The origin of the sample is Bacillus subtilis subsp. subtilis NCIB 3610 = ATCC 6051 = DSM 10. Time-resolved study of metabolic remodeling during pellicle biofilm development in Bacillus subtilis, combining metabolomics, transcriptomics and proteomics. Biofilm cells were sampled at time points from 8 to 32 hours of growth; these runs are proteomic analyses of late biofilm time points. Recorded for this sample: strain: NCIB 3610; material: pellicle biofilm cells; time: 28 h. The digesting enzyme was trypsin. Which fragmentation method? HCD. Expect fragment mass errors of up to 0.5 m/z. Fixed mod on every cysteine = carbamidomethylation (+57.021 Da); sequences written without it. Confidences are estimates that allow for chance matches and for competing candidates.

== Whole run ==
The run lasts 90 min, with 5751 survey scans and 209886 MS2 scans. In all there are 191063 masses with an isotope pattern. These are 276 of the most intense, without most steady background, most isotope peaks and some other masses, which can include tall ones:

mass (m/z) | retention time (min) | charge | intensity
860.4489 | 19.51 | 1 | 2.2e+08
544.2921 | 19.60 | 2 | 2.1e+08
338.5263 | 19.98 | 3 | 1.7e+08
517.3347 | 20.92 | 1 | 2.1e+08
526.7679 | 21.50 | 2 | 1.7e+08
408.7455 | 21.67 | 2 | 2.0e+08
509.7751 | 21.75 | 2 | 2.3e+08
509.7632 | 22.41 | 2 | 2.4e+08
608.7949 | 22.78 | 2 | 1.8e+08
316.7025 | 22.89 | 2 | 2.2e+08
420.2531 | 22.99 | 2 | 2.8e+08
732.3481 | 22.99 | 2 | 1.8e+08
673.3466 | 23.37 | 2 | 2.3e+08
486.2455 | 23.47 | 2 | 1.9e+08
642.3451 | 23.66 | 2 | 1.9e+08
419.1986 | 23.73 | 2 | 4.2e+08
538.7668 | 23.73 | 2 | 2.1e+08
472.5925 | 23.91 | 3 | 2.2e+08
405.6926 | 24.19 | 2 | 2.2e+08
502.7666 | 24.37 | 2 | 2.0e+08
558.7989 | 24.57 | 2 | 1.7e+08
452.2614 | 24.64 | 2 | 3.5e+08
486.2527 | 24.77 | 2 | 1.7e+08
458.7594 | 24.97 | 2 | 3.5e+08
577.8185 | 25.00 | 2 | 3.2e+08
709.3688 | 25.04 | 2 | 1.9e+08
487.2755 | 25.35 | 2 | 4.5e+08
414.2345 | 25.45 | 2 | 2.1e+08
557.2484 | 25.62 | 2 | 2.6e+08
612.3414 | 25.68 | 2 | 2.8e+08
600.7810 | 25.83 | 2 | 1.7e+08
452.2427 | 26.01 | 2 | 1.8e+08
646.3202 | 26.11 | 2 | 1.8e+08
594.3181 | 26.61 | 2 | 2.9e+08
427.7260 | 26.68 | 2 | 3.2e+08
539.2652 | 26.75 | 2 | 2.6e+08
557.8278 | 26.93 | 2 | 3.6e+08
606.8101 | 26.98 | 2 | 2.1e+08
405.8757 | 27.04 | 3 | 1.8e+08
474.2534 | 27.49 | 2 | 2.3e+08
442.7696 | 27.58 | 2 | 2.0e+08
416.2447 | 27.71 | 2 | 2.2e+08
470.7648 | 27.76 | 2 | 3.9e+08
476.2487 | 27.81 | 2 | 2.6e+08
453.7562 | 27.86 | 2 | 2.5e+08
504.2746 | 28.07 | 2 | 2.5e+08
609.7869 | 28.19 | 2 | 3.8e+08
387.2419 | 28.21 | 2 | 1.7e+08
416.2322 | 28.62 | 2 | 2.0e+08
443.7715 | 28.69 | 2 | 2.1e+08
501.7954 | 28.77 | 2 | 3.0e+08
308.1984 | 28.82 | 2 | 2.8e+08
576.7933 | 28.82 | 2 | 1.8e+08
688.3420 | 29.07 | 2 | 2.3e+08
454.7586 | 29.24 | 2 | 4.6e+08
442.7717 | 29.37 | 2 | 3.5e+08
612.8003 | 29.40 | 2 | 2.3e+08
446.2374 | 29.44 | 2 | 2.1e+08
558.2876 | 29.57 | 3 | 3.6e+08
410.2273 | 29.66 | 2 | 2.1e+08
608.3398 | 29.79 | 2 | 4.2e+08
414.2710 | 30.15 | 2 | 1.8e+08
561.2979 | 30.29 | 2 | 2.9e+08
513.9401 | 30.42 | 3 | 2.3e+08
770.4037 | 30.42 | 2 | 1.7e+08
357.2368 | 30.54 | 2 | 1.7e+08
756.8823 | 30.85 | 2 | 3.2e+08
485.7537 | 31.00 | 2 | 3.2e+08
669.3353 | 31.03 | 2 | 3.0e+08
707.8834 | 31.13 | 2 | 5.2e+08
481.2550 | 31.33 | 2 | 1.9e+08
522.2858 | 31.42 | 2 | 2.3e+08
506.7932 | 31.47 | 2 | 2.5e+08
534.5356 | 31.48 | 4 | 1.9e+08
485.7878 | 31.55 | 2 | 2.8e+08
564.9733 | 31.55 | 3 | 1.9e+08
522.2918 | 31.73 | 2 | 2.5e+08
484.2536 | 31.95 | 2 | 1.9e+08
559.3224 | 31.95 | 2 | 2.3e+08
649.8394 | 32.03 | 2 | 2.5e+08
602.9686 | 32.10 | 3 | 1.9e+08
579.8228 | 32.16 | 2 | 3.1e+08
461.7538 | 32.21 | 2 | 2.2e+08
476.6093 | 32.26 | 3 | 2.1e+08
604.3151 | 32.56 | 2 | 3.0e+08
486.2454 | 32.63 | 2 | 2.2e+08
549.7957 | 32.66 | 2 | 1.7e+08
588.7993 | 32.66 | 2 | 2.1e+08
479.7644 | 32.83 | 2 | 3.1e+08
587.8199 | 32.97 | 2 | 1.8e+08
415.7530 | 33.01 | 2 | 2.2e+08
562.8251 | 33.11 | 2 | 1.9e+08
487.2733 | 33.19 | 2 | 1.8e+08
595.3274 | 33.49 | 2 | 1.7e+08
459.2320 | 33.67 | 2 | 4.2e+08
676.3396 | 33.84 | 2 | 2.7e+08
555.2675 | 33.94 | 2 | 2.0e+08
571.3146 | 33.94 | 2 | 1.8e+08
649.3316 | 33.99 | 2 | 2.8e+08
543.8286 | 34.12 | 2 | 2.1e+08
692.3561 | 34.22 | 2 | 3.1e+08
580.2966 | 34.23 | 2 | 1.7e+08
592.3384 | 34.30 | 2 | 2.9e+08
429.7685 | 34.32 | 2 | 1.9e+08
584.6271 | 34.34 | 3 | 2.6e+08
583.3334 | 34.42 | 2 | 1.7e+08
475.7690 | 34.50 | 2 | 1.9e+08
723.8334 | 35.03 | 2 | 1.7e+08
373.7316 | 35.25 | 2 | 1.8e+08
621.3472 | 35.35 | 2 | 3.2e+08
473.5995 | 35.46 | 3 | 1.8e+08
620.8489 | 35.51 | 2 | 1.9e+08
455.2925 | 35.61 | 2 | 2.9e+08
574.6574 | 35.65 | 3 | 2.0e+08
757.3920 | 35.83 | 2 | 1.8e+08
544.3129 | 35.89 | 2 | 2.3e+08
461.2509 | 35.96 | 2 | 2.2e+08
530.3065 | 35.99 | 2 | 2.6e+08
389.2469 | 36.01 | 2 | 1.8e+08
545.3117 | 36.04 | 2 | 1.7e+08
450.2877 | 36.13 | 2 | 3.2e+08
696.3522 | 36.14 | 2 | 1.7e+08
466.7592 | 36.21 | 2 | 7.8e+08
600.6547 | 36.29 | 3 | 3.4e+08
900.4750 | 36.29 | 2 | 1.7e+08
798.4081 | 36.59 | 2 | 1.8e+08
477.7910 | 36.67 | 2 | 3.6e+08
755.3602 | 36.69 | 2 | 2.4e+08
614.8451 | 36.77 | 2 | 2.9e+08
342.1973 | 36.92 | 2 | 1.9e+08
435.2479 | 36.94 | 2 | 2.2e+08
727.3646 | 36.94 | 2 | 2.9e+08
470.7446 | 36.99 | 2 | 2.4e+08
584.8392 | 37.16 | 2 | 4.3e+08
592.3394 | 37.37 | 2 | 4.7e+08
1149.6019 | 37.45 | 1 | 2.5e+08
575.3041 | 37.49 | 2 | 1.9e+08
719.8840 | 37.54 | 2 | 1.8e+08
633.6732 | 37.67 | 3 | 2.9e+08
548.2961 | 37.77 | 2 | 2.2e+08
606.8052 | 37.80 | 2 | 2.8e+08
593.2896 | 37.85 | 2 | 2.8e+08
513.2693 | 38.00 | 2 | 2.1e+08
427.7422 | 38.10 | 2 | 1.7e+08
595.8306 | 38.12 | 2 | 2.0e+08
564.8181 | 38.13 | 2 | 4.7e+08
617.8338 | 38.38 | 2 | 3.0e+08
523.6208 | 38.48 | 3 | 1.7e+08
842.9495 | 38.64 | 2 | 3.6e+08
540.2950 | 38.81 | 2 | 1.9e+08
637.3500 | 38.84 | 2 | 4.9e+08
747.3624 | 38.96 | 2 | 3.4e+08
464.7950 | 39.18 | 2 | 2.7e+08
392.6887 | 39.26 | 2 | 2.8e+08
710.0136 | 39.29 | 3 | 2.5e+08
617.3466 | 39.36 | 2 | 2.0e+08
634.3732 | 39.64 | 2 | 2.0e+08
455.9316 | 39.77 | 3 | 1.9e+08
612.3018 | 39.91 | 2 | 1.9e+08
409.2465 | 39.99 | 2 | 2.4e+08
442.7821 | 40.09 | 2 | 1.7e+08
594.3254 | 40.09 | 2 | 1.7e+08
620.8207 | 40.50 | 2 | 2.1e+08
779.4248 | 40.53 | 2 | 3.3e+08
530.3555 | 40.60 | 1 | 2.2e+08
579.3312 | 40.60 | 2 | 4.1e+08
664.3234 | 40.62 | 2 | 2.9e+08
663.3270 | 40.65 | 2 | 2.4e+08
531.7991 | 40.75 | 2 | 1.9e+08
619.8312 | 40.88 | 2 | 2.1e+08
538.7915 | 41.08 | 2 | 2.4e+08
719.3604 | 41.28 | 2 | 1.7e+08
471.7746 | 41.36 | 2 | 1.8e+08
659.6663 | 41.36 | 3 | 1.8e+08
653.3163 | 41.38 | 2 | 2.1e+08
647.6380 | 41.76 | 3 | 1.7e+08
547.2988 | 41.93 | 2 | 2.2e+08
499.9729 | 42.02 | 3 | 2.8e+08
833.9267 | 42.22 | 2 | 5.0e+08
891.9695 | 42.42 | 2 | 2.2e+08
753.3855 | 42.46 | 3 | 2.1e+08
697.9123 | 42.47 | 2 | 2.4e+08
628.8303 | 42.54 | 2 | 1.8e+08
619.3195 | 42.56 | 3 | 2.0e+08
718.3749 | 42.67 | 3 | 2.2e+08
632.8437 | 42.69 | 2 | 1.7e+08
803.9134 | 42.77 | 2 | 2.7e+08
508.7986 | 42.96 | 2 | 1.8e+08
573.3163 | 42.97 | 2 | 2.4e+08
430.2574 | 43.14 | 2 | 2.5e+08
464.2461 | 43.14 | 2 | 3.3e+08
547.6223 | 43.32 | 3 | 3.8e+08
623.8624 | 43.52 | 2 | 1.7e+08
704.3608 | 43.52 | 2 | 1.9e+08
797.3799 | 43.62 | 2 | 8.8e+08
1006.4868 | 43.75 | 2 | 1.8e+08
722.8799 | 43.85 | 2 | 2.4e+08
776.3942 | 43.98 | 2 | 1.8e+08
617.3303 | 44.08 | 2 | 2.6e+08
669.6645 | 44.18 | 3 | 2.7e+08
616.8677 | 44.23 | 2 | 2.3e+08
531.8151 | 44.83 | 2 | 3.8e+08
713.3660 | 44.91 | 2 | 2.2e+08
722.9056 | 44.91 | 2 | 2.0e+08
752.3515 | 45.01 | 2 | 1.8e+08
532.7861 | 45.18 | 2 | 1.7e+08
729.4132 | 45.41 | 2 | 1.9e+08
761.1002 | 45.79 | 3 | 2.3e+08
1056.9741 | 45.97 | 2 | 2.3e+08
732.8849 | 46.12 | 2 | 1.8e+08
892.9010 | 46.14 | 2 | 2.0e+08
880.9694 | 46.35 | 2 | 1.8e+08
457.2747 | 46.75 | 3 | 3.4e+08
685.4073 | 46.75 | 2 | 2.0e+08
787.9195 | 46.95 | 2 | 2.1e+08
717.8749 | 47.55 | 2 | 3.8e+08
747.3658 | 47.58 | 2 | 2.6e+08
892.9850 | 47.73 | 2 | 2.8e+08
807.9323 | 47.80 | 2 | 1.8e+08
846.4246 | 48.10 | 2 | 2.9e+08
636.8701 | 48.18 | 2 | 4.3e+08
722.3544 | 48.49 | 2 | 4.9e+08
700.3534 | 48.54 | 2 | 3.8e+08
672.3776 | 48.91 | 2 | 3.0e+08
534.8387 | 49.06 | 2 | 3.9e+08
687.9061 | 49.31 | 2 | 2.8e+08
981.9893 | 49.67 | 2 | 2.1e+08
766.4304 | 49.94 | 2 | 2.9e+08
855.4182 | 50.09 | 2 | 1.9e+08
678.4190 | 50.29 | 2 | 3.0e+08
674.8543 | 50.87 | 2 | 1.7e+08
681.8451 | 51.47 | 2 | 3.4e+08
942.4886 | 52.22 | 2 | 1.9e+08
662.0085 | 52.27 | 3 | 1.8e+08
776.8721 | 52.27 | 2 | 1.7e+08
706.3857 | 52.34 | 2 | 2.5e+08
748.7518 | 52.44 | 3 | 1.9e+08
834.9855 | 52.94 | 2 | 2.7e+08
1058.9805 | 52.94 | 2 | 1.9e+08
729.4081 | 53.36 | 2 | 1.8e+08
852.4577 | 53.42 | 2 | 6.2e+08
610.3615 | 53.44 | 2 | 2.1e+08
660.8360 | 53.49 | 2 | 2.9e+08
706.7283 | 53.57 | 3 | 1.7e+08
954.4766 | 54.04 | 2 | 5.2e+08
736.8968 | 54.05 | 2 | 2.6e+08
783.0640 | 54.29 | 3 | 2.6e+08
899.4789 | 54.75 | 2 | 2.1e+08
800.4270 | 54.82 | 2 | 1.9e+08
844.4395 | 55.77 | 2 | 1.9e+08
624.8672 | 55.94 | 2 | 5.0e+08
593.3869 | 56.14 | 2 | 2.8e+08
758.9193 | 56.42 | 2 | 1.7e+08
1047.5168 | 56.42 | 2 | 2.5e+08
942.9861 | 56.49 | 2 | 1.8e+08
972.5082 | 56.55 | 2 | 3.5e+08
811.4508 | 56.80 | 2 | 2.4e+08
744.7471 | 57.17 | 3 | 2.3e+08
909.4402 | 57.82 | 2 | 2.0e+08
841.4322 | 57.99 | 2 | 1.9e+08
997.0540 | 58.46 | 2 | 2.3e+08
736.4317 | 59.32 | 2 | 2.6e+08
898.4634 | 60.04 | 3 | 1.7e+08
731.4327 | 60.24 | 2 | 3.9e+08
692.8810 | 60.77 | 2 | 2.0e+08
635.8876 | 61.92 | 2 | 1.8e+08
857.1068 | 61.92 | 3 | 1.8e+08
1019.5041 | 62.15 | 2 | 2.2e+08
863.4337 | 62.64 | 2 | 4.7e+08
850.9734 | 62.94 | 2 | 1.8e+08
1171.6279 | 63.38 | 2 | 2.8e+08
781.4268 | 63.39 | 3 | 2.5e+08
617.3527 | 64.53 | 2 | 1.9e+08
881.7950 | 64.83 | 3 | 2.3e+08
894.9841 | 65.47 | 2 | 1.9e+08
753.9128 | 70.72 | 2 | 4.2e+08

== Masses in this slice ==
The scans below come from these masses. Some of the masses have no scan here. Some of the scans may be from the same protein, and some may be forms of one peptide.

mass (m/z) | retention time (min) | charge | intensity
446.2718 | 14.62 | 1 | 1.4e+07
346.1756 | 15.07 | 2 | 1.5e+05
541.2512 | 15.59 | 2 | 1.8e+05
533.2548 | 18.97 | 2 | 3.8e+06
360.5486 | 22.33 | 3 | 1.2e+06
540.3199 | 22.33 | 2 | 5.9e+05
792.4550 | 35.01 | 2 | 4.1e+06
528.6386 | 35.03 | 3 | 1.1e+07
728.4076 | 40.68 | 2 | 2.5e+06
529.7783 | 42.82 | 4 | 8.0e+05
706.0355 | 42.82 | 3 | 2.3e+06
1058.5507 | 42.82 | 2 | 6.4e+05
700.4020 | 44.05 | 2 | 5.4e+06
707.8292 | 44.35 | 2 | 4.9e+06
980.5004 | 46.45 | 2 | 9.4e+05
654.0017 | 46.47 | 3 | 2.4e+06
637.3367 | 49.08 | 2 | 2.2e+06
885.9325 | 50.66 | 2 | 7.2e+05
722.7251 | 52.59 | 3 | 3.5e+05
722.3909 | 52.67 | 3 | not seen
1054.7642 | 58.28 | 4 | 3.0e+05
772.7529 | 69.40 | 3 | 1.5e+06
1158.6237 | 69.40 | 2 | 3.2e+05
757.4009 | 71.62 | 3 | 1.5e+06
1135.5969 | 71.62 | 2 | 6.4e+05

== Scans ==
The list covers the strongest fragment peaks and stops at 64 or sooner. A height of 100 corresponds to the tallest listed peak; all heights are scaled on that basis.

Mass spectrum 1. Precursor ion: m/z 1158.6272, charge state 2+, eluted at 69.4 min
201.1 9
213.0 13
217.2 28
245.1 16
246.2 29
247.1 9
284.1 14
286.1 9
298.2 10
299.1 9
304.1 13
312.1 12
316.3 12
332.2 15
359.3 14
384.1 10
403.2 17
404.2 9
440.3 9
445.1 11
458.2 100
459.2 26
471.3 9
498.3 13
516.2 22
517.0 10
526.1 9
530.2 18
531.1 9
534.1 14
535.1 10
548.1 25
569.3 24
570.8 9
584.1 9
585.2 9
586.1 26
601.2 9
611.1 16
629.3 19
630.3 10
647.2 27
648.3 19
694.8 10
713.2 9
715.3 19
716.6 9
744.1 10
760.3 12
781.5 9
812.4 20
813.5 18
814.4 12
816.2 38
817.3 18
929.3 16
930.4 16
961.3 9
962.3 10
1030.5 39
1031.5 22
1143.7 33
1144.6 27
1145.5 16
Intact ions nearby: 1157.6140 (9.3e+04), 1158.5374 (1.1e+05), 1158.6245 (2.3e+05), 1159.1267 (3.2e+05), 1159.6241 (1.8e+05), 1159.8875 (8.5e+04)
Peaks accounted for: 458.2 -> y4, 1030.5 -> y9, 816.2 -> y7, 1143.7 -> y10, 246.2 -> y2, 1144.6 -> y10 M+1, 647.2 -> b6, 459.2 -> y4 M+1, 586.1 -> y5, 548.1 -> b5, 1031.5 -> y9 M+1, 629.3 -> b6-18, 715.3 -> y6, 817.3 -> y7 M+1, 530.2 -> b5-18, 929.3 -> y8, 245.1 -> b2, 332.2 -> b3, 304.1 -> a3, 760.3 -> b7, 630.3 -> b6-18 M+1, 961.3 -> b9
First choice: MISSEVLNSIVLTLTEQPDVK [almost certain, 99%]

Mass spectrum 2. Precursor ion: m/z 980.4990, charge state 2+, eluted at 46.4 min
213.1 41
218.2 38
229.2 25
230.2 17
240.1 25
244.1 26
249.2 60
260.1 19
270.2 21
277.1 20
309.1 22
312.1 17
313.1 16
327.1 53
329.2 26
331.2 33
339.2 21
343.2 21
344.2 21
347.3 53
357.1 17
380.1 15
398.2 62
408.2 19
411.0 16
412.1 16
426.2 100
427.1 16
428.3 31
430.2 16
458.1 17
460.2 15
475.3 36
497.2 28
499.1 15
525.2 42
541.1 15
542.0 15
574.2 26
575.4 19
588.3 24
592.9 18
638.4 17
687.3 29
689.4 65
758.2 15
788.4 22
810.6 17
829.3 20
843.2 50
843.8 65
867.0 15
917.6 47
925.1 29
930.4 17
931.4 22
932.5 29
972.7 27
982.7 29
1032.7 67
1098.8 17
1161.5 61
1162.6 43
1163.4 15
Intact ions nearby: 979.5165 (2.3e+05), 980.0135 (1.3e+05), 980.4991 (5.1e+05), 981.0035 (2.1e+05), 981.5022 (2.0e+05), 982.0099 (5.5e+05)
Peaks accounted for: 218.2 -> y2, 331.2 -> y3, 687.3 -> b6 or y6, 574.2 -> y5, 229.2 -> b2, 343.2 -> b3, 829.3 -> y8, 930.4 -> y9, 412.1 -> b4-18, 430.2 -> b4, 460.2 -> y4
First choice: IDNSEKDDITAAINELAK [highly likely, 90%]

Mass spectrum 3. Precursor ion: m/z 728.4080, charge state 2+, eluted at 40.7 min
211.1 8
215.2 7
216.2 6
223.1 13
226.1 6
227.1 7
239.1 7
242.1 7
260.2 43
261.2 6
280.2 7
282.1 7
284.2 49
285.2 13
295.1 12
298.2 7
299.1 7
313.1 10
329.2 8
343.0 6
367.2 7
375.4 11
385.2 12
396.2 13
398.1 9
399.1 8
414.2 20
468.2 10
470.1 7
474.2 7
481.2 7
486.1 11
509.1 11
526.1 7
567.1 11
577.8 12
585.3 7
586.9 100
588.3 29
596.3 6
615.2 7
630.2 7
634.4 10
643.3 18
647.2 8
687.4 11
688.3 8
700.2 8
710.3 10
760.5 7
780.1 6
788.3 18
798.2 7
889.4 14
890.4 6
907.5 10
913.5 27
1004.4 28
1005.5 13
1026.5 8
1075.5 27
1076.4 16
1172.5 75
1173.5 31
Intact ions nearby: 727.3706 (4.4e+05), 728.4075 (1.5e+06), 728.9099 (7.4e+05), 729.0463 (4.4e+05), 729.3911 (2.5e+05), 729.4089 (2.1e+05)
Peaks accounted for: 586.9 -> y11^2+, 1172.5 -> y11, 284.2 -> b3, 260.2 -> y2, 1173.5 -> y11 M+1, 588.3 -> y5, 1004.4 -> y9, 1075.5 -> y10, 788.3 -> y7, 643.3 -> y12^2+, 1076.4 -> y10 M+1, 889.4 -> y8, 1005.5 -> y9 M+1, 577.8 -> y11-18^2+, 687.4 -> y6, 567.1 -> b6, 634.4 -> y12-18^2+, 474.2 -> y4, 242.1 -> y2-18, 890.4 -> y8 M+1
First choice: AVLPADTTVNVDIK [almost certain, 99%]

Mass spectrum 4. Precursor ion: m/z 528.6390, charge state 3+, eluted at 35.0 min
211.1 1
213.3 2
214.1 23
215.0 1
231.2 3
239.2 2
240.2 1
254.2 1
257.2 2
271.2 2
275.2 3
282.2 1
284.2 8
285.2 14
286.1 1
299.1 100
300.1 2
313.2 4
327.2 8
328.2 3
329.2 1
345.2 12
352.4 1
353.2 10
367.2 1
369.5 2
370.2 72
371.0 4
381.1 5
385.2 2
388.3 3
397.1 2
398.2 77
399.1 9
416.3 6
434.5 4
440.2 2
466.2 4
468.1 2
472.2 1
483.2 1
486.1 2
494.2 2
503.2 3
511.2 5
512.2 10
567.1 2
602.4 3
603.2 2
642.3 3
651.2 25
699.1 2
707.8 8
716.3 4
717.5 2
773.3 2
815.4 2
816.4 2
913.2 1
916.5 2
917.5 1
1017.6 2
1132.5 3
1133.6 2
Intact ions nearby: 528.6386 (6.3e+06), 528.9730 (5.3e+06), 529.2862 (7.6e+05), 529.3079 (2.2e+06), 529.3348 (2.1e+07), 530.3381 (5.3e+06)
Against scan 3, the neutral mass is about 128.09 Da heavier. Shared peaks include that scan's b3. Moved by the same mass: that scan's y2 to 388.3 (y3 here), y5 to 716.3 (y6 here), y6 to 815.4 (y7 here), y7 to 916.5 (y8 here), y8 to 1017.6 (y9 here).
Peaks accounted for: 370.2 -> y3-18, 651.2 -> y12^2+, 353.2 -> a4, 284.2 -> b3, 381.1 -> b4, 716.3 -> y6, 388.3 -> y3, 275.2 -> y2, 503.2 -> y4, 1132.5 -> y10, 1133.6 -> y10 M+1, 717.5 -> y6 M+1, 916.5 -> y8, 815.4 -> y7, 1017.6 -> y9, 917.5 -> y8 M+1
First choice: AVLPADTTVNVDIKK [highly likely, 90%]

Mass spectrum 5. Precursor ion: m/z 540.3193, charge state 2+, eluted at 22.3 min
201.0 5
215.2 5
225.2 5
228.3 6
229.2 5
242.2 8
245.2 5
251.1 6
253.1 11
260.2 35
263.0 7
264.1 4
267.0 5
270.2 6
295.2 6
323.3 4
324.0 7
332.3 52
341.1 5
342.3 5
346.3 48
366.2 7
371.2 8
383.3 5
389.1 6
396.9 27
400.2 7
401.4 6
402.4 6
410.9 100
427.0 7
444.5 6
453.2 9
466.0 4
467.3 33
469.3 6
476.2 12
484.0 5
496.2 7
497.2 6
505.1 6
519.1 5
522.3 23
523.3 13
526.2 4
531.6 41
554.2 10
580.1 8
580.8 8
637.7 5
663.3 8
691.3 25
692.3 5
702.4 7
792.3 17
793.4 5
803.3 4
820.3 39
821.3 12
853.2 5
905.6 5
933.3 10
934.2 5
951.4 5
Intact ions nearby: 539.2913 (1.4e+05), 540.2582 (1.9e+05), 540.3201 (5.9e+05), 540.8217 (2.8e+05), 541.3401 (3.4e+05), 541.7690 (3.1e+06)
Peaks accounted for: 410.9 -> b7^2+, 346.3 -> b6^2+, 531.6 -> p-18^2+, 820.3 -> b7, 260.2 -> y2, 467.3 -> b8^2+, 396.9 -> y7-18^2+, 691.3 -> b6, 792.3 -> y7-18 or a7, 821.3 -> b7 M+1, 253.1 -> b2-17, 933.3 -> b8, 554.2 -> b5, 371.2 -> y3-18, 663.3 -> a6, 366.2 -> b3-17, 389.1 -> y3, 270.2 -> b2, 934.2 -> b8 M+1, 692.3 -> b6 M+1, 383.3 -> b3, 803.3 -> b7-17, 526.2 -> y4
First choice: LRINGHELK [almost certain, 99%]

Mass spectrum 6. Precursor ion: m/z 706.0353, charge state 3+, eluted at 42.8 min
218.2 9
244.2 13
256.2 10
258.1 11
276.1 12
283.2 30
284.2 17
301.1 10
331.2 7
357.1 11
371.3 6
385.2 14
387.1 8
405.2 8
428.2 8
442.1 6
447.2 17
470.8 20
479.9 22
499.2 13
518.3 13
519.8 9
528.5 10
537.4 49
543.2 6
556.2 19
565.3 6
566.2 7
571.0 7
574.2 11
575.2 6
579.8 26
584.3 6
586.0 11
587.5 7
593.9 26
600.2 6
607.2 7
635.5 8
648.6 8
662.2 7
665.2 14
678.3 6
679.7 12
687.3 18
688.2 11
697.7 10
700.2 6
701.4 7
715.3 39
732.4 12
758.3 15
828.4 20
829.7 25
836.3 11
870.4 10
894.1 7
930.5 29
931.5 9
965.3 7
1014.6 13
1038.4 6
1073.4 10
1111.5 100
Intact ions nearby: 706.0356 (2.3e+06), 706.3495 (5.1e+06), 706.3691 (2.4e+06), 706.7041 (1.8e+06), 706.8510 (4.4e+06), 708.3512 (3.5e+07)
Compared with scan 2, this peptide measures about 156.10 Da heavier. Shared peaks include scan 2's y2, y3, y5, y8 and y9. Shifted by that mass: scan 2's b2 to 385.2 (b3 here), b3 to 499.2 (b4 here).
Peaks accounted for: 537.4 -> b9^2+, 715.3 -> b6 or b13^2+, 930.5 -> y9, 579.8 -> y11^2+, 593.9 -> b10^2+, 829.7 -> y8, 479.9 -> b8^2+, 556.2 -> y5-18, 687.3 -> y6, 758.3 -> y7, 385.2 -> b3, 499.2 -> b4, 679.7 -> b12^2+, 357.1 -> a3, 574.2 -> y5, 1073.4 -> b9, 218.2 -> y2, 931.5 -> y9 M+1, 571.0 -> y11-18^2+, 331.2 -> y3, 701.4 -> y13^2+, 442.1 -> y4-18, 700.2 -> p-18^3+
First choice: RIDNSEKDDITAAINELAK [almost certain, 99%]

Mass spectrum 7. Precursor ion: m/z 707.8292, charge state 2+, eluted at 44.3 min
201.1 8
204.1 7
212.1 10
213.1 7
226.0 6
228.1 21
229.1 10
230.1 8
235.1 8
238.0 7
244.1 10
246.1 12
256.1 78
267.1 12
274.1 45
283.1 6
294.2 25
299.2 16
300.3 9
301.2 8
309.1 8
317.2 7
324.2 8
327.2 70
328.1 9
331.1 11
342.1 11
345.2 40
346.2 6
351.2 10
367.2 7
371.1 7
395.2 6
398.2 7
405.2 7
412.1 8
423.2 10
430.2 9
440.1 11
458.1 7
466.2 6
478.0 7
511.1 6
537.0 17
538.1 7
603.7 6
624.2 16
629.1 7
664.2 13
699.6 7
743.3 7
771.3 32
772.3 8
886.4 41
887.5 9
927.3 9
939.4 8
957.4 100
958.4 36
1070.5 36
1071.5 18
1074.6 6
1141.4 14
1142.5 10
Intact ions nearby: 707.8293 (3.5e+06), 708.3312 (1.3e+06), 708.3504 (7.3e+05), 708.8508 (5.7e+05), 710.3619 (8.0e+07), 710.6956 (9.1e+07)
Peaks accounted for: 957.4 -> y8, 256.1 -> b3-18, 327.2 -> b4-18, 274.1 -> b3, 886.4 -> y7, 345.2 -> b4, 1070.5 -> y9, 958.4 -> y8 M+1, 771.3 -> y6, 294.2 -> y2, 1071.5 -> y9 M+1, 537.0 -> y4, 624.2 -> y5, 1141.4 -> y10, 246.1 -> a3, 440.1 -> b5-18, 1142.5 -> y10 M+1, 423.2 -> y3, 430.2 -> a5, 887.5 -> y7 M+1, 939.4 -> y8-18, 772.3 -> y6 M+1, 405.2 -> y3-18, 458.1 -> b5, 317.2 -> a4, 538.1 -> y4 M+1, 511.1 -> b6-18
First choice: DGTAIADFSNEFK [almost certain, 99%]

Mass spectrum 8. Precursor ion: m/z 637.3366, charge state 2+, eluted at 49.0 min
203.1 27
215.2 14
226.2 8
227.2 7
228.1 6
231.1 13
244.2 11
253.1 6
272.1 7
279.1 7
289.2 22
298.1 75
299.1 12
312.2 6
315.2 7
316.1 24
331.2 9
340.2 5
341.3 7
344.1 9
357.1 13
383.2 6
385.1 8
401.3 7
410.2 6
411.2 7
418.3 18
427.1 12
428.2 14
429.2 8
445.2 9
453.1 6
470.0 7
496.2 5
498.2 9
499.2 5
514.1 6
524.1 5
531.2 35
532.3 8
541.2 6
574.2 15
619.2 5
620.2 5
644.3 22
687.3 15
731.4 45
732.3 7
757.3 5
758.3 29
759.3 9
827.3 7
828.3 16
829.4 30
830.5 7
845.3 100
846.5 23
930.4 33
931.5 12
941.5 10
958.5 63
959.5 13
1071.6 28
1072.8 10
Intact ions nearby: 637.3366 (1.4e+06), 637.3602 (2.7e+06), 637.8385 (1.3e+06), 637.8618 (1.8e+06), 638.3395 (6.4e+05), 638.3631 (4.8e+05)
Compared with scan 2, the neutral mass is about 686.32 Da lighter. The peaks in common include that scan's y3, y5, y8 and y9.
Peaks accounted for: 930.4 -> y9, 829.4 -> y8, 758.3 -> y7, 203.1 -> a2, 316.1 -> a3, 574.2 -> y5, 687.3 -> y6, 231.1 -> b2, 931.5 -> y9 M+1, 427.1 -> b4-18, 331.2 -> y3, 445.2 -> b4, 498.2 -> b5-18, 759.3 -> y7 M+1, 344.1 -> b3 or y6^2+, 830.5 -> y8 M+1
First choice: DDITAAINELAK [almost certain, 99%]

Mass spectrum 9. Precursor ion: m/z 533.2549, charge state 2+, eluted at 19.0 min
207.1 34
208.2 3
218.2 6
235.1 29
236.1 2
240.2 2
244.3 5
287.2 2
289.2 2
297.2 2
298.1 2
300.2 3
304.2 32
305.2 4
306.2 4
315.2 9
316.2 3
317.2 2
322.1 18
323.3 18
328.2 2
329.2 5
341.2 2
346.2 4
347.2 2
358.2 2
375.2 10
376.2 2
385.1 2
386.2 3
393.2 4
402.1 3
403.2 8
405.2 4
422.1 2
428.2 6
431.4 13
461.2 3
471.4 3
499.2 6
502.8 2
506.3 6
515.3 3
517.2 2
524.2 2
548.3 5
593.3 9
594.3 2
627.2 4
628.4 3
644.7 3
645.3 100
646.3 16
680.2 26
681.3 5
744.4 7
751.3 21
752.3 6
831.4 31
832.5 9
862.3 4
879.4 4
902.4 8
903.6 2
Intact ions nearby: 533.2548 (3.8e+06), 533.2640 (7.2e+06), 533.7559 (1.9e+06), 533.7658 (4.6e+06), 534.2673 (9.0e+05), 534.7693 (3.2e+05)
Peaks accounted for: 680.2 -> y6, 751.3 -> y7, 431.4 -> y8-18^2+, 593.3 -> y5, 315.2 -> b3, 506.3 -> y4, 752.3 -> y7 M+1, 681.3 -> y6 M+1, 405.2 -> y3, 879.4 -> y8, 386.2 -> b4, 287.2 -> a3, 594.3 -> y5 M+1, 298.1 -> b3-17
First choice: ADQASSTVMR [almost certain, 99%]

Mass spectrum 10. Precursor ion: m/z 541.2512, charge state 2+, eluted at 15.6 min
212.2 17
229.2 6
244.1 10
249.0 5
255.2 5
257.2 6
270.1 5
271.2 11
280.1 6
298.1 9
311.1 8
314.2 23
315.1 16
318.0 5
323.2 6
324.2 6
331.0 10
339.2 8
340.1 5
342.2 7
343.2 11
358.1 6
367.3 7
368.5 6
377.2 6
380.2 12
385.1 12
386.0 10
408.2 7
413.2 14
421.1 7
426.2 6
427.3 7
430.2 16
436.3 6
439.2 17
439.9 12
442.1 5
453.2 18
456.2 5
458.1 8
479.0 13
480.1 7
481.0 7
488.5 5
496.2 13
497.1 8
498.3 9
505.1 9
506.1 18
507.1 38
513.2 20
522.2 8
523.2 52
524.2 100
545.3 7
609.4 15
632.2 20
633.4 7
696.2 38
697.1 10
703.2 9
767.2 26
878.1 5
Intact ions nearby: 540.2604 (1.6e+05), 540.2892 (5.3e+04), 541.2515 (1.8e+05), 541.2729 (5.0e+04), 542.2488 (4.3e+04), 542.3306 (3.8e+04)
Against scan 9, this peptide measures about 15.99 Da heavier. Moved by the same mass: scan 9's y3 to 421.1, y4 to 522.2, y5 to 609.4, y6 to 696.2, y7 to 767.2.
Peaks accounted for: 696.2 -> y6, 767.2 -> y7, 609.4 -> y5, 697.1 -> y6 M+1, 298.1 -> b3-17, 505.1 -> y4-17, 522.2 -> y4, 421.1 -> y3, 358.1 -> a4, 456.2 -> b5-17
First choice: ADQASSTVM(ox)R [almost certain, 99%]

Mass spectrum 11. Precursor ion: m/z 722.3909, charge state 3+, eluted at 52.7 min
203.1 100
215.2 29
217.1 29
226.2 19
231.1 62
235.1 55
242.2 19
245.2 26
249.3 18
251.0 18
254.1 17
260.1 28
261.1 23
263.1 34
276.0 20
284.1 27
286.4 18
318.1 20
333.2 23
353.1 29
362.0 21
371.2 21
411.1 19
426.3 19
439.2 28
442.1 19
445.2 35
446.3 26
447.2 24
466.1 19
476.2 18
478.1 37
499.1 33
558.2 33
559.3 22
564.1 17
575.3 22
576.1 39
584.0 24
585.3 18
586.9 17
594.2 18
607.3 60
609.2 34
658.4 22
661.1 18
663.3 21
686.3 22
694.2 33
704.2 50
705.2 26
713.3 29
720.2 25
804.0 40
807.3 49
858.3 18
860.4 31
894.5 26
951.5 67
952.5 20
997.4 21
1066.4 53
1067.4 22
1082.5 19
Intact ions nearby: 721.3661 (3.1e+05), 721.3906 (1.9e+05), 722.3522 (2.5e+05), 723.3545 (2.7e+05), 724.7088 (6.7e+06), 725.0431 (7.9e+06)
Peaks accounted for: 804.0 -> y16^2+, 445.2 -> y5, 860.4 -> y17^2+, 215.2 -> b2, 713.3 -> b13^2+, 260.1 -> y2, 720.2 -> y14^2+, 663.3 -> y13^2+, 371.2 -> y4-17 or y8^2+, 242.2 -> y2-18, 564.1 -> b11^2+
First choice: TIACLPAITGQWLHTGGGAIK [almost certain, 99%]

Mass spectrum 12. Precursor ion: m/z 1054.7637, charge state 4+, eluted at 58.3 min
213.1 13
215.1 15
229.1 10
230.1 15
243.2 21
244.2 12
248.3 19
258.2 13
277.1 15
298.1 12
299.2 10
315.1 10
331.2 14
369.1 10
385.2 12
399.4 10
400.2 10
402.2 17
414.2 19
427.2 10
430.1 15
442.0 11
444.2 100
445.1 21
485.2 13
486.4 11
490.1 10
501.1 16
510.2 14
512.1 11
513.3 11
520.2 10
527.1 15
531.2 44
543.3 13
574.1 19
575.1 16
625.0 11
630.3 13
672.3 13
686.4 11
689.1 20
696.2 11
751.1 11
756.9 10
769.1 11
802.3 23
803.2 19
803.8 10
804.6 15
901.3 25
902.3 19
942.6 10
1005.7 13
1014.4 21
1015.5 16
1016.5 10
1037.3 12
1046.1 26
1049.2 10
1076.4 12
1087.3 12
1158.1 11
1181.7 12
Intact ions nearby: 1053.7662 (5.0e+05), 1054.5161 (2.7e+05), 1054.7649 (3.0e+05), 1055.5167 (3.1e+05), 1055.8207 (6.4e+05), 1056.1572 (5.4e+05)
Peaks accounted for: 444.2 -> y4, 445.1 -> y4 M+1, 248.3 -> y2, 230.1 -> y2-18, 258.2 -> a3, 543.3 -> y5, 400.2 -> b4
First choice: DGINLETAGVNDLTATHPLTVYYLAENEDSEYYVPVTK picked at isotope +1 [about even, 40%]; else DGINLETAGVNDLTATHPLTVYYLAEN(deam)EDSEYYVPVTK [less likely, 10%]; else DGINLETAGVN(deam)DLTATHPLTVYYLAENEDSEYYVPVTK [less likely, 10%]

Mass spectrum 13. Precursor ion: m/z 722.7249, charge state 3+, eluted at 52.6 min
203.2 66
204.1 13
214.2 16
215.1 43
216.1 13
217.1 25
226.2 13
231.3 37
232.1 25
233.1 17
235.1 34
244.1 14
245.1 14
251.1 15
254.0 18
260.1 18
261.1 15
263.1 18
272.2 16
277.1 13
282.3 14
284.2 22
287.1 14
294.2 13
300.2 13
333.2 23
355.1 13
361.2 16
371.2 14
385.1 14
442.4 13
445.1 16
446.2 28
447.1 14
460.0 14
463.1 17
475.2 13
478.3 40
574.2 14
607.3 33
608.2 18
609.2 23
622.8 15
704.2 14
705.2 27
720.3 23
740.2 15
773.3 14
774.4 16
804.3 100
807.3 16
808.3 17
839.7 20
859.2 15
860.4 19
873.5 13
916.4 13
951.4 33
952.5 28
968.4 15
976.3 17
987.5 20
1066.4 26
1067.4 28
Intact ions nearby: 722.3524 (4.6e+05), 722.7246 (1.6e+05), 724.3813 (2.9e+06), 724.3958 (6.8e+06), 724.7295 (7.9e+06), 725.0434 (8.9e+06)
Peaks accounted for: none
First choice: unassigned

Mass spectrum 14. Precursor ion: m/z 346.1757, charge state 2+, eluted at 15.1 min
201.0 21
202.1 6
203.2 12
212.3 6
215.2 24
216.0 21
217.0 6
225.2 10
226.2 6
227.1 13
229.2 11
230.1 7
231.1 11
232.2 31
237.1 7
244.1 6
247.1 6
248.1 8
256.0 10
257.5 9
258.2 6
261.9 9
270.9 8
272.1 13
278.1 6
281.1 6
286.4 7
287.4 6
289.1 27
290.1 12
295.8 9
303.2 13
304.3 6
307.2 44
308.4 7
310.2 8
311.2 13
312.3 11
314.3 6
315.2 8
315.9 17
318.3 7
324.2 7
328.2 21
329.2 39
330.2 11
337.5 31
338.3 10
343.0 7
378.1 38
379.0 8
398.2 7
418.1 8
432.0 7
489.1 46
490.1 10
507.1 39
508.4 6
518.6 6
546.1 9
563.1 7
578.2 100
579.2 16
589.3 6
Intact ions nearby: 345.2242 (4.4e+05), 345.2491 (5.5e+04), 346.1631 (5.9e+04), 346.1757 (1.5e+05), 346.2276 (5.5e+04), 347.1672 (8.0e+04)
Peaks accounted for: none
First choice: unknown

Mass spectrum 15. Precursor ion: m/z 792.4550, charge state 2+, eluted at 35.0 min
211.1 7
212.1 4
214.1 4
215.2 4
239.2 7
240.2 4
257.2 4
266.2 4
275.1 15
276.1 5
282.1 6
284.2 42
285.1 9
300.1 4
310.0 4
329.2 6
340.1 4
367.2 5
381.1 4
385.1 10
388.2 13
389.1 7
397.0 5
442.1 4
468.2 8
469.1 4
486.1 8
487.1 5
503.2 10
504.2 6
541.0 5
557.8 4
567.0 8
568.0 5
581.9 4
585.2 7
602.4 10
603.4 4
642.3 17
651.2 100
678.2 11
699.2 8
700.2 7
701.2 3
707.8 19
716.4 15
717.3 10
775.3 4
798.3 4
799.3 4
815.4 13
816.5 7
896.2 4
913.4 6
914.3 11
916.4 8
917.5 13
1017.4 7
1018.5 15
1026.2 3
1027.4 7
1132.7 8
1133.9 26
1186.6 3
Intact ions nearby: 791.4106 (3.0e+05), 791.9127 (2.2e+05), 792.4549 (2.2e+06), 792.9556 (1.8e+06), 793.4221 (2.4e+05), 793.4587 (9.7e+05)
Same neutral mass as scan 4, in a different charge state and at about the same time. Recurring here: that scan's y3, y4, y6, y7, y8, y9, y10 and y12^2+.
Peaks accounted for: 651.2 -> y12^2+, 284.2 -> b3, 707.8 -> y13^2+, 275.1 -> y2, 716.4 -> y6, 388.2 -> y3, 815.4 -> y7, 602.4 -> y5 or y11^2+, 503.2 -> y4, 1132.7 -> y10, 916.4 -> y8, 816.5 -> y7 M+1, 1017.4 -> y9, 266.2 -> b3-18, 257.2 -> y2-18, 381.1 -> b4, 1186.6 -> y11-17
First choice: AVLPADTTVNVDIKK [almost certain, 99%]

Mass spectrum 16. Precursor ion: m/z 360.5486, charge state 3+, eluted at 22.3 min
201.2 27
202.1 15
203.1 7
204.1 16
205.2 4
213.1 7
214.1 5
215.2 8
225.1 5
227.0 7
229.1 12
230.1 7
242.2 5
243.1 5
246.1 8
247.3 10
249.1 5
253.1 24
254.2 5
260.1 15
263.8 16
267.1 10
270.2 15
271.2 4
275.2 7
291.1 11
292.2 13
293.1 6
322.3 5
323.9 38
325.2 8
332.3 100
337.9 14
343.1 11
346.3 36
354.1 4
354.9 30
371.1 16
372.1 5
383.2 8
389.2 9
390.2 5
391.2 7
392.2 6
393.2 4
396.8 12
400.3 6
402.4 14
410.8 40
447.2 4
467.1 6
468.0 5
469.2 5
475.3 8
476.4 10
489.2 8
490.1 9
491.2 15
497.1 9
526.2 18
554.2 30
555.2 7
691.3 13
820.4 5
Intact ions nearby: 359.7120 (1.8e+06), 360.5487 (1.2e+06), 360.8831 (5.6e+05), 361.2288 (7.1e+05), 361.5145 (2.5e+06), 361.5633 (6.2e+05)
The same neutral mass as scan 5, at another charge and at about the same time. Recurring here: scan 5's b5, b6, b6^2+, b7, b7^2+, y2, y3 and y4.
Peaks accounted for: 410.8 -> b7^2+, 346.3 -> b6^2+, 554.2 -> b5, 253.1 -> b2-17, 526.2 -> y4, 371.1 -> y3-18, 263.8 -> y4^2+, 260.1 -> y2, 270.2 -> b2, 691.3 -> b6, 292.2 -> y5^2+, 396.8 -> y7-18^2+, 389.2 -> y3, 383.2 -> b3, 555.2 -> b5 M+1, 243.1 -> y2-17, 249.1 -> b4^2+, 820.4 -> b7
First choice: LRINGHELK [almost certain, 99%]

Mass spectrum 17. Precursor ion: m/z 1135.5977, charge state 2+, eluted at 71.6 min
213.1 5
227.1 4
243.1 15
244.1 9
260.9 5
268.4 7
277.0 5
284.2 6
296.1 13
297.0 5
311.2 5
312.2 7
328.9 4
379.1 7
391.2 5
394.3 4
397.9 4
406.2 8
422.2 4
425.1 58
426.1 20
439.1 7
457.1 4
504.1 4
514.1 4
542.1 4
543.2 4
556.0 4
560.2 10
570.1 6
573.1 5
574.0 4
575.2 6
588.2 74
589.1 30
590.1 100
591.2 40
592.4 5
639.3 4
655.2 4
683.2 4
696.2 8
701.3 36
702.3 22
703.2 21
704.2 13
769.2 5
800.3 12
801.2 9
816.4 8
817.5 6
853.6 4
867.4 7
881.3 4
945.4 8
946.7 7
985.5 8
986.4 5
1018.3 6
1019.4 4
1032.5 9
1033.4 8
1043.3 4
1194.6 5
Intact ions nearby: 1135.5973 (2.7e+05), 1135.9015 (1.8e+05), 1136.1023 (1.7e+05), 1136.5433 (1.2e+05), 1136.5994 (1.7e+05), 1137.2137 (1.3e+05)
Peaks accounted for: 590.1 -> y5, 588.2 -> b5, 425.1 -> b4, 591.2 -> y5 M+1, 701.3 -> b6, 589.1 -> b5 M+1, 426.1 -> b4 M+1, 296.1 -> b3, 800.3 -> b7, 560.2 -> a5, 1032.5 -> y9, 985.5 -> b9, 816.4 -> y7, 945.4 -> y8, 379.1 -> y3, 570.1 -> b5-18, 573.1 -> y5-17, 986.4 -> b9 M+1, 683.2 -> b6-18
First choice: (pyro)-QALEYLVQGGPVSEILPNGFR [almost certain, 99%]

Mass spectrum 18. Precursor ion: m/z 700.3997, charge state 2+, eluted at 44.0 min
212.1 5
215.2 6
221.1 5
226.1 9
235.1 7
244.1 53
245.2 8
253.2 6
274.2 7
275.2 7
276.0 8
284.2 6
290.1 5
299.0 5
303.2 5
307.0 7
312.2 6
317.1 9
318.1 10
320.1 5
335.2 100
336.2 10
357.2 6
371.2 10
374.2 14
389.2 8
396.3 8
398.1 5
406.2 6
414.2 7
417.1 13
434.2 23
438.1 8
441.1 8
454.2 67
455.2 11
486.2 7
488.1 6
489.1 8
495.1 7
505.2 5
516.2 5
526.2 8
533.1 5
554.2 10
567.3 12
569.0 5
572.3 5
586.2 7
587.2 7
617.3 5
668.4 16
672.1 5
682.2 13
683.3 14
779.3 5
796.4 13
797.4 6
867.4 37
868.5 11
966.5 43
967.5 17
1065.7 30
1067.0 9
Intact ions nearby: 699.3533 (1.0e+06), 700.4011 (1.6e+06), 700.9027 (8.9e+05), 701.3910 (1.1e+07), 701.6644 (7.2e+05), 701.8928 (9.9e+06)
Peaks accounted for: 335.2 -> b3, 454.2 -> y4, 244.1 -> y2, 966.5 -> y9, 867.4 -> y8, 1065.7 -> y10, 434.2 -> b4, 967.5 -> y9 M+1, 668.4 -> y6, 417.1 -> b4-17, 796.4 -> y7, 567.3 -> y5, 868.5 -> y8 M+1, 455.2 -> y4 M+1, 318.1 -> b3-17, 226.1 -> y2-18, 317.1 -> b3-18, 307.0 -> a3, 587.2 -> b6-17, 586.2 -> b6-18, 357.2 -> y3, 797.4 -> y7 M+1, 406.2 -> a4, 505.2 -> a5, 516.2 -> b5-17
First choice: NGYVVAQTLPLPK [almost certain, 99%]

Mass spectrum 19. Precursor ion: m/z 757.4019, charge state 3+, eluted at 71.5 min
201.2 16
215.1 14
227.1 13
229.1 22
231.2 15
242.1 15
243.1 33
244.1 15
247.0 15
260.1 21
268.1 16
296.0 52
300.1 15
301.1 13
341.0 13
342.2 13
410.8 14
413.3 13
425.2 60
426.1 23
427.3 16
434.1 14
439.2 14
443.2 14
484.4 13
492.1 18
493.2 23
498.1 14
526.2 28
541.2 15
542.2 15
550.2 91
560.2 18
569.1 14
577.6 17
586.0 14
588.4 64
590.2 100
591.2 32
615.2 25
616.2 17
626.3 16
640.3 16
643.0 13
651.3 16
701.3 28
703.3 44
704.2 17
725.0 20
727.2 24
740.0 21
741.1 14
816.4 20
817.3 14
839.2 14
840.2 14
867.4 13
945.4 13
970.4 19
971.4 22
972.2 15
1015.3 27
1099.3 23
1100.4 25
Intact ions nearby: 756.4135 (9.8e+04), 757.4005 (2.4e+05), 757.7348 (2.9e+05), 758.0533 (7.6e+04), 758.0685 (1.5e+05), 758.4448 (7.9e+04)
Same neutral mass as scan 17, at another charge and at about the same time. Shared peaks include that scan's b3, b4, b5, b6, y5, y7 and y8.
Peaks accounted for: 590.2 -> y5, 588.4 -> b5, 425.2 -> b4, 296.0 -> b3, 703.3 -> y6, 591.2 -> y5 M+1, 701.3 -> b6, 615.2 -> y11^2+, 426.1 -> b4 M+1, 493.2 -> y4, 816.4 -> y7, 704.2 -> y6 M+1, 268.1 -> a3, 817.3 -> y7 M+1, 945.4 -> y8
First choice: (pyro)-QALEYLVQGGPVSEILPNGFR [almost certain, 99%]

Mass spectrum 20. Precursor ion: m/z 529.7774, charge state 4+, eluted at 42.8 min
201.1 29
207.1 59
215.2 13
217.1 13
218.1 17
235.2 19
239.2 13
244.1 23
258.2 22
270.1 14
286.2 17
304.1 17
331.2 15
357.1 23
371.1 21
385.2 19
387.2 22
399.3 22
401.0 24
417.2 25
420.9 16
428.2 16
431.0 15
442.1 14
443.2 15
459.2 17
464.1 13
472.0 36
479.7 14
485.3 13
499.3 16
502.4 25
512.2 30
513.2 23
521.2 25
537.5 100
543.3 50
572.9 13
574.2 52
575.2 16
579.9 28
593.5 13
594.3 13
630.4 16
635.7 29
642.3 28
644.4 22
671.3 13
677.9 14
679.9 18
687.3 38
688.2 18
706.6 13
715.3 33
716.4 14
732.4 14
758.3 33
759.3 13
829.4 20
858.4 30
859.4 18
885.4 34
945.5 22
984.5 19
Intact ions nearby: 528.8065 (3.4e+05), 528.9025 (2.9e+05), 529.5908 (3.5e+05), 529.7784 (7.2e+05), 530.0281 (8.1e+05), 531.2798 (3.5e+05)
Same neutral mass as scan 6, in a different charge state and at about the same time. Shared peaks include scan 6's b12^2+, y2, y3, y5, y6, y7, y8 and y11^2+.
Peaks accounted for: 537.5 -> b9^2+, 574.2 -> y5, 687.3 -> y6, 715.3 -> b6 or b13^2+, 758.3 -> y7, 579.9 -> y11^2+, 357.1 -> a3, 644.4 -> b11^2+, 829.4 -> y8, 385.2 -> b3, 679.9 -> b12^2+, 688.2 -> y6 M+1, 218.1 -> y2, 575.2 -> y5 M+1, 499.3 -> b4, 331.2 -> y3, 443.2 -> y4-17, 479.7 -> b8^2+, 270.1 -> b2, 759.3 -> y7 M+1
First choice: RIDNSEKDDITAAINELAK [almost certain, 99%]

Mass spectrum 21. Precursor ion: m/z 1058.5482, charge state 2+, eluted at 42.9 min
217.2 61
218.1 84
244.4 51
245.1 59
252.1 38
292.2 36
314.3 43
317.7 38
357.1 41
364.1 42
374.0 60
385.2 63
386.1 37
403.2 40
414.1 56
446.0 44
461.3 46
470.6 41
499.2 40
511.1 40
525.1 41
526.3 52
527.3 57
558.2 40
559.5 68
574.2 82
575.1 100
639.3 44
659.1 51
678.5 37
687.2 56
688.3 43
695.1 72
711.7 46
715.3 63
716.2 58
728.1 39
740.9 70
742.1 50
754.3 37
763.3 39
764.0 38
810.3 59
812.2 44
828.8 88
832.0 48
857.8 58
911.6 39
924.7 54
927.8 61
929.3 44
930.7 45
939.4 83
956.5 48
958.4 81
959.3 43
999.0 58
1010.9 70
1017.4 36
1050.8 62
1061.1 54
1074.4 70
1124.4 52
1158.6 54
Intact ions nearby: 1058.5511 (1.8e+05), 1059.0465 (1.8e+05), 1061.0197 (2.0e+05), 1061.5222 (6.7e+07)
Same neutral mass as scan 20, at another charge and at about the same time. Shared peaks include that scan's b3, b4, y2, y5 and y6.
Peaks accounted for: 218.1 -> y2, 574.2 -> y5, 958.4 -> b8, 385.2 -> b3, 715.3 -> b6, 687.2 -> y6, 1158.6 -> y11, 930.7 -> y9, 959.3 -> b8 M+1, 357.1 -> a3, 499.2 -> b4
First choice: RIDNSEKDDITAAINELAK [almost certain, 98%]

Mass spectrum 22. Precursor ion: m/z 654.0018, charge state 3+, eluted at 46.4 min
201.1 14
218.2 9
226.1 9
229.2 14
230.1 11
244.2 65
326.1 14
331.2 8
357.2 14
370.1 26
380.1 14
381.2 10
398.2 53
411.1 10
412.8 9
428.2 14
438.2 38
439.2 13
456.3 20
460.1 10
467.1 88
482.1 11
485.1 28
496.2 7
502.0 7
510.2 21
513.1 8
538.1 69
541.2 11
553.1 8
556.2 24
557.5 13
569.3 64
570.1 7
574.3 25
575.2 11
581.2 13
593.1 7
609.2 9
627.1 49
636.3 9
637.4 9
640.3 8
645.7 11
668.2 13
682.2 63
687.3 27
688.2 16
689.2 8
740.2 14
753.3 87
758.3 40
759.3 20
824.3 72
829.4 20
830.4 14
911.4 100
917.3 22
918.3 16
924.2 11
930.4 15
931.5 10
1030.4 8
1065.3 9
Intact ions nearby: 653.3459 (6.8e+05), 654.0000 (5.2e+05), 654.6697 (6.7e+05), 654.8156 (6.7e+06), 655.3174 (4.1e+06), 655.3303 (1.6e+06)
The same neutral mass as scan 2, at another charge and at about the same time. Recurring here: scan 2's y3, y4, y5, y8 and y9.
Peaks accounted for: 758.3 -> y7, 687.3 -> y6, 574.3 -> y5, 917.3 -> b8, 829.4 -> y8, 759.3 -> y7 M+1, 918.3 -> b8 M+1, 930.4 -> y9, 201.1 -> a2 or y2-17, 830.4 -> y8 M+1, 541.2 -> b5-18, 924.2 -> y17^2+, 575.2 -> y5 M+1, 931.5 -> y9 M+1, 460.1 -> y4, 637.4 -> y12^2+ or b12^2+, 1030.4 -> b9, 331.2 -> y3, 513.1 -> y10-18^2+
First choice: IDNSEKDDITAAINELAK [almost certain, 99%]

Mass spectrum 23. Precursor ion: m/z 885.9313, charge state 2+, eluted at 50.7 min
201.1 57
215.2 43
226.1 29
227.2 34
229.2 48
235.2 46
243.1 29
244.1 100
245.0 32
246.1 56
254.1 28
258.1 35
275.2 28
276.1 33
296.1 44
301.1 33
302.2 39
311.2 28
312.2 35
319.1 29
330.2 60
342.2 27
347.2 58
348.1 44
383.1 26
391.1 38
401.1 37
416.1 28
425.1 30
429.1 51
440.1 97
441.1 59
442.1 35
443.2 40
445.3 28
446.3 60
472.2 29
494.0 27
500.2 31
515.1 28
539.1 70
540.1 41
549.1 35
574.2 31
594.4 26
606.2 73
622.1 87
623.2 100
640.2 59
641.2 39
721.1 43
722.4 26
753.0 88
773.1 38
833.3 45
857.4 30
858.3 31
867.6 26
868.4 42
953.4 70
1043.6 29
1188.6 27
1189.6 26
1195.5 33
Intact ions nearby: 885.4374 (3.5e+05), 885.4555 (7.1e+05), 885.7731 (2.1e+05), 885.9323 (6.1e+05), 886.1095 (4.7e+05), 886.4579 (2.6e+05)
Peaks accounted for: 606.2 -> y6, 953.4 -> y9, 201.1 -> b2, 429.1 -> b4, 391.1 -> y3, 549.1 -> y5, 276.1 -> y2, 1195.5 -> y11
First choice: VTLDFNQSIFGSADEK [almost certain, 99%]

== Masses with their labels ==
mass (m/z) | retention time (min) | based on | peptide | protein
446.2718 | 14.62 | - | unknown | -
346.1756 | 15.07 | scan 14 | unknown | -
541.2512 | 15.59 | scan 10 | ADQASSTVM(ox)R | gerM
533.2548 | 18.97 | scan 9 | ADQASSTVMR | gerM
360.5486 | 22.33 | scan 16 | LRINGHELK | gerM
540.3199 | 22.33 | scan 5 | LRINGHELK | gerM
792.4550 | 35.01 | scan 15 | AVLPADTTVNVDIKK | gerM
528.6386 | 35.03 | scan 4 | AVLPADTTVNVDIKK | gerM
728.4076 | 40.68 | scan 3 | AVLPADTTVNVDIK | gerM
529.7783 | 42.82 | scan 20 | RIDNSEKDDITAAINELAK | gerM
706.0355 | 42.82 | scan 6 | RIDNSEKDDITAAINELAK | gerM
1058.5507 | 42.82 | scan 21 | RIDNSEKDDITAAINELAK | gerM
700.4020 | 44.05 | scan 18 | NGYVVAQTLPLPK | gerM
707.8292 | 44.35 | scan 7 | DGTAIADFSNEFK | gerM
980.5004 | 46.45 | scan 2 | IDNSEKDDITAAINELAK | gerM
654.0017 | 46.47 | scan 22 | IDNSEKDDITAAINELAK | gerM
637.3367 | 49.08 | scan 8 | DDITAAINELAK | gerM
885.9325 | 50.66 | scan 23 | VTLDFNQSIFGSADEK | gerM
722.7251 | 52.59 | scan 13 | unknown | -
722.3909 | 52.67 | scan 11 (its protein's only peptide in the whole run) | TIACLPAITGQWLHTGGGAIK | yoaE (rests on one peptide)
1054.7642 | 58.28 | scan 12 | DGINLETAGVNDLTATHPLTVYYLAENEDSEYYVPVTK picked at isotope +1 (only a guess) | gerM, if the peptide is right
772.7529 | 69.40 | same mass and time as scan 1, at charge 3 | MISSEVLNSIVLTLTEQPDVK | gerM
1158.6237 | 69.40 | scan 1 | MISSEVLNSIVLTLTEQPDVK | gerM
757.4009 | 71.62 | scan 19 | (pyro)-QALEYLVQGGPVSEILPNGFR | gerM
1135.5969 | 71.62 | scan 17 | (pyro)-QALEYLVQGGPVSEILPNGFR | gerM

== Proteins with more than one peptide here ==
- Scans 1, 2, 3, 4, 5, 6, 7, 8, 9, 10, 15, 16, 17, 18, 19, 20, 21, 22 and 23: 12 peptides of Spore germination protein GerM (gerM, P39072). These scans cover residues 70-79, 87-99, 106-154, 183-191, 246-264, 293-308 and 311-331 of its 366 residues. Scan 12 may belong here too.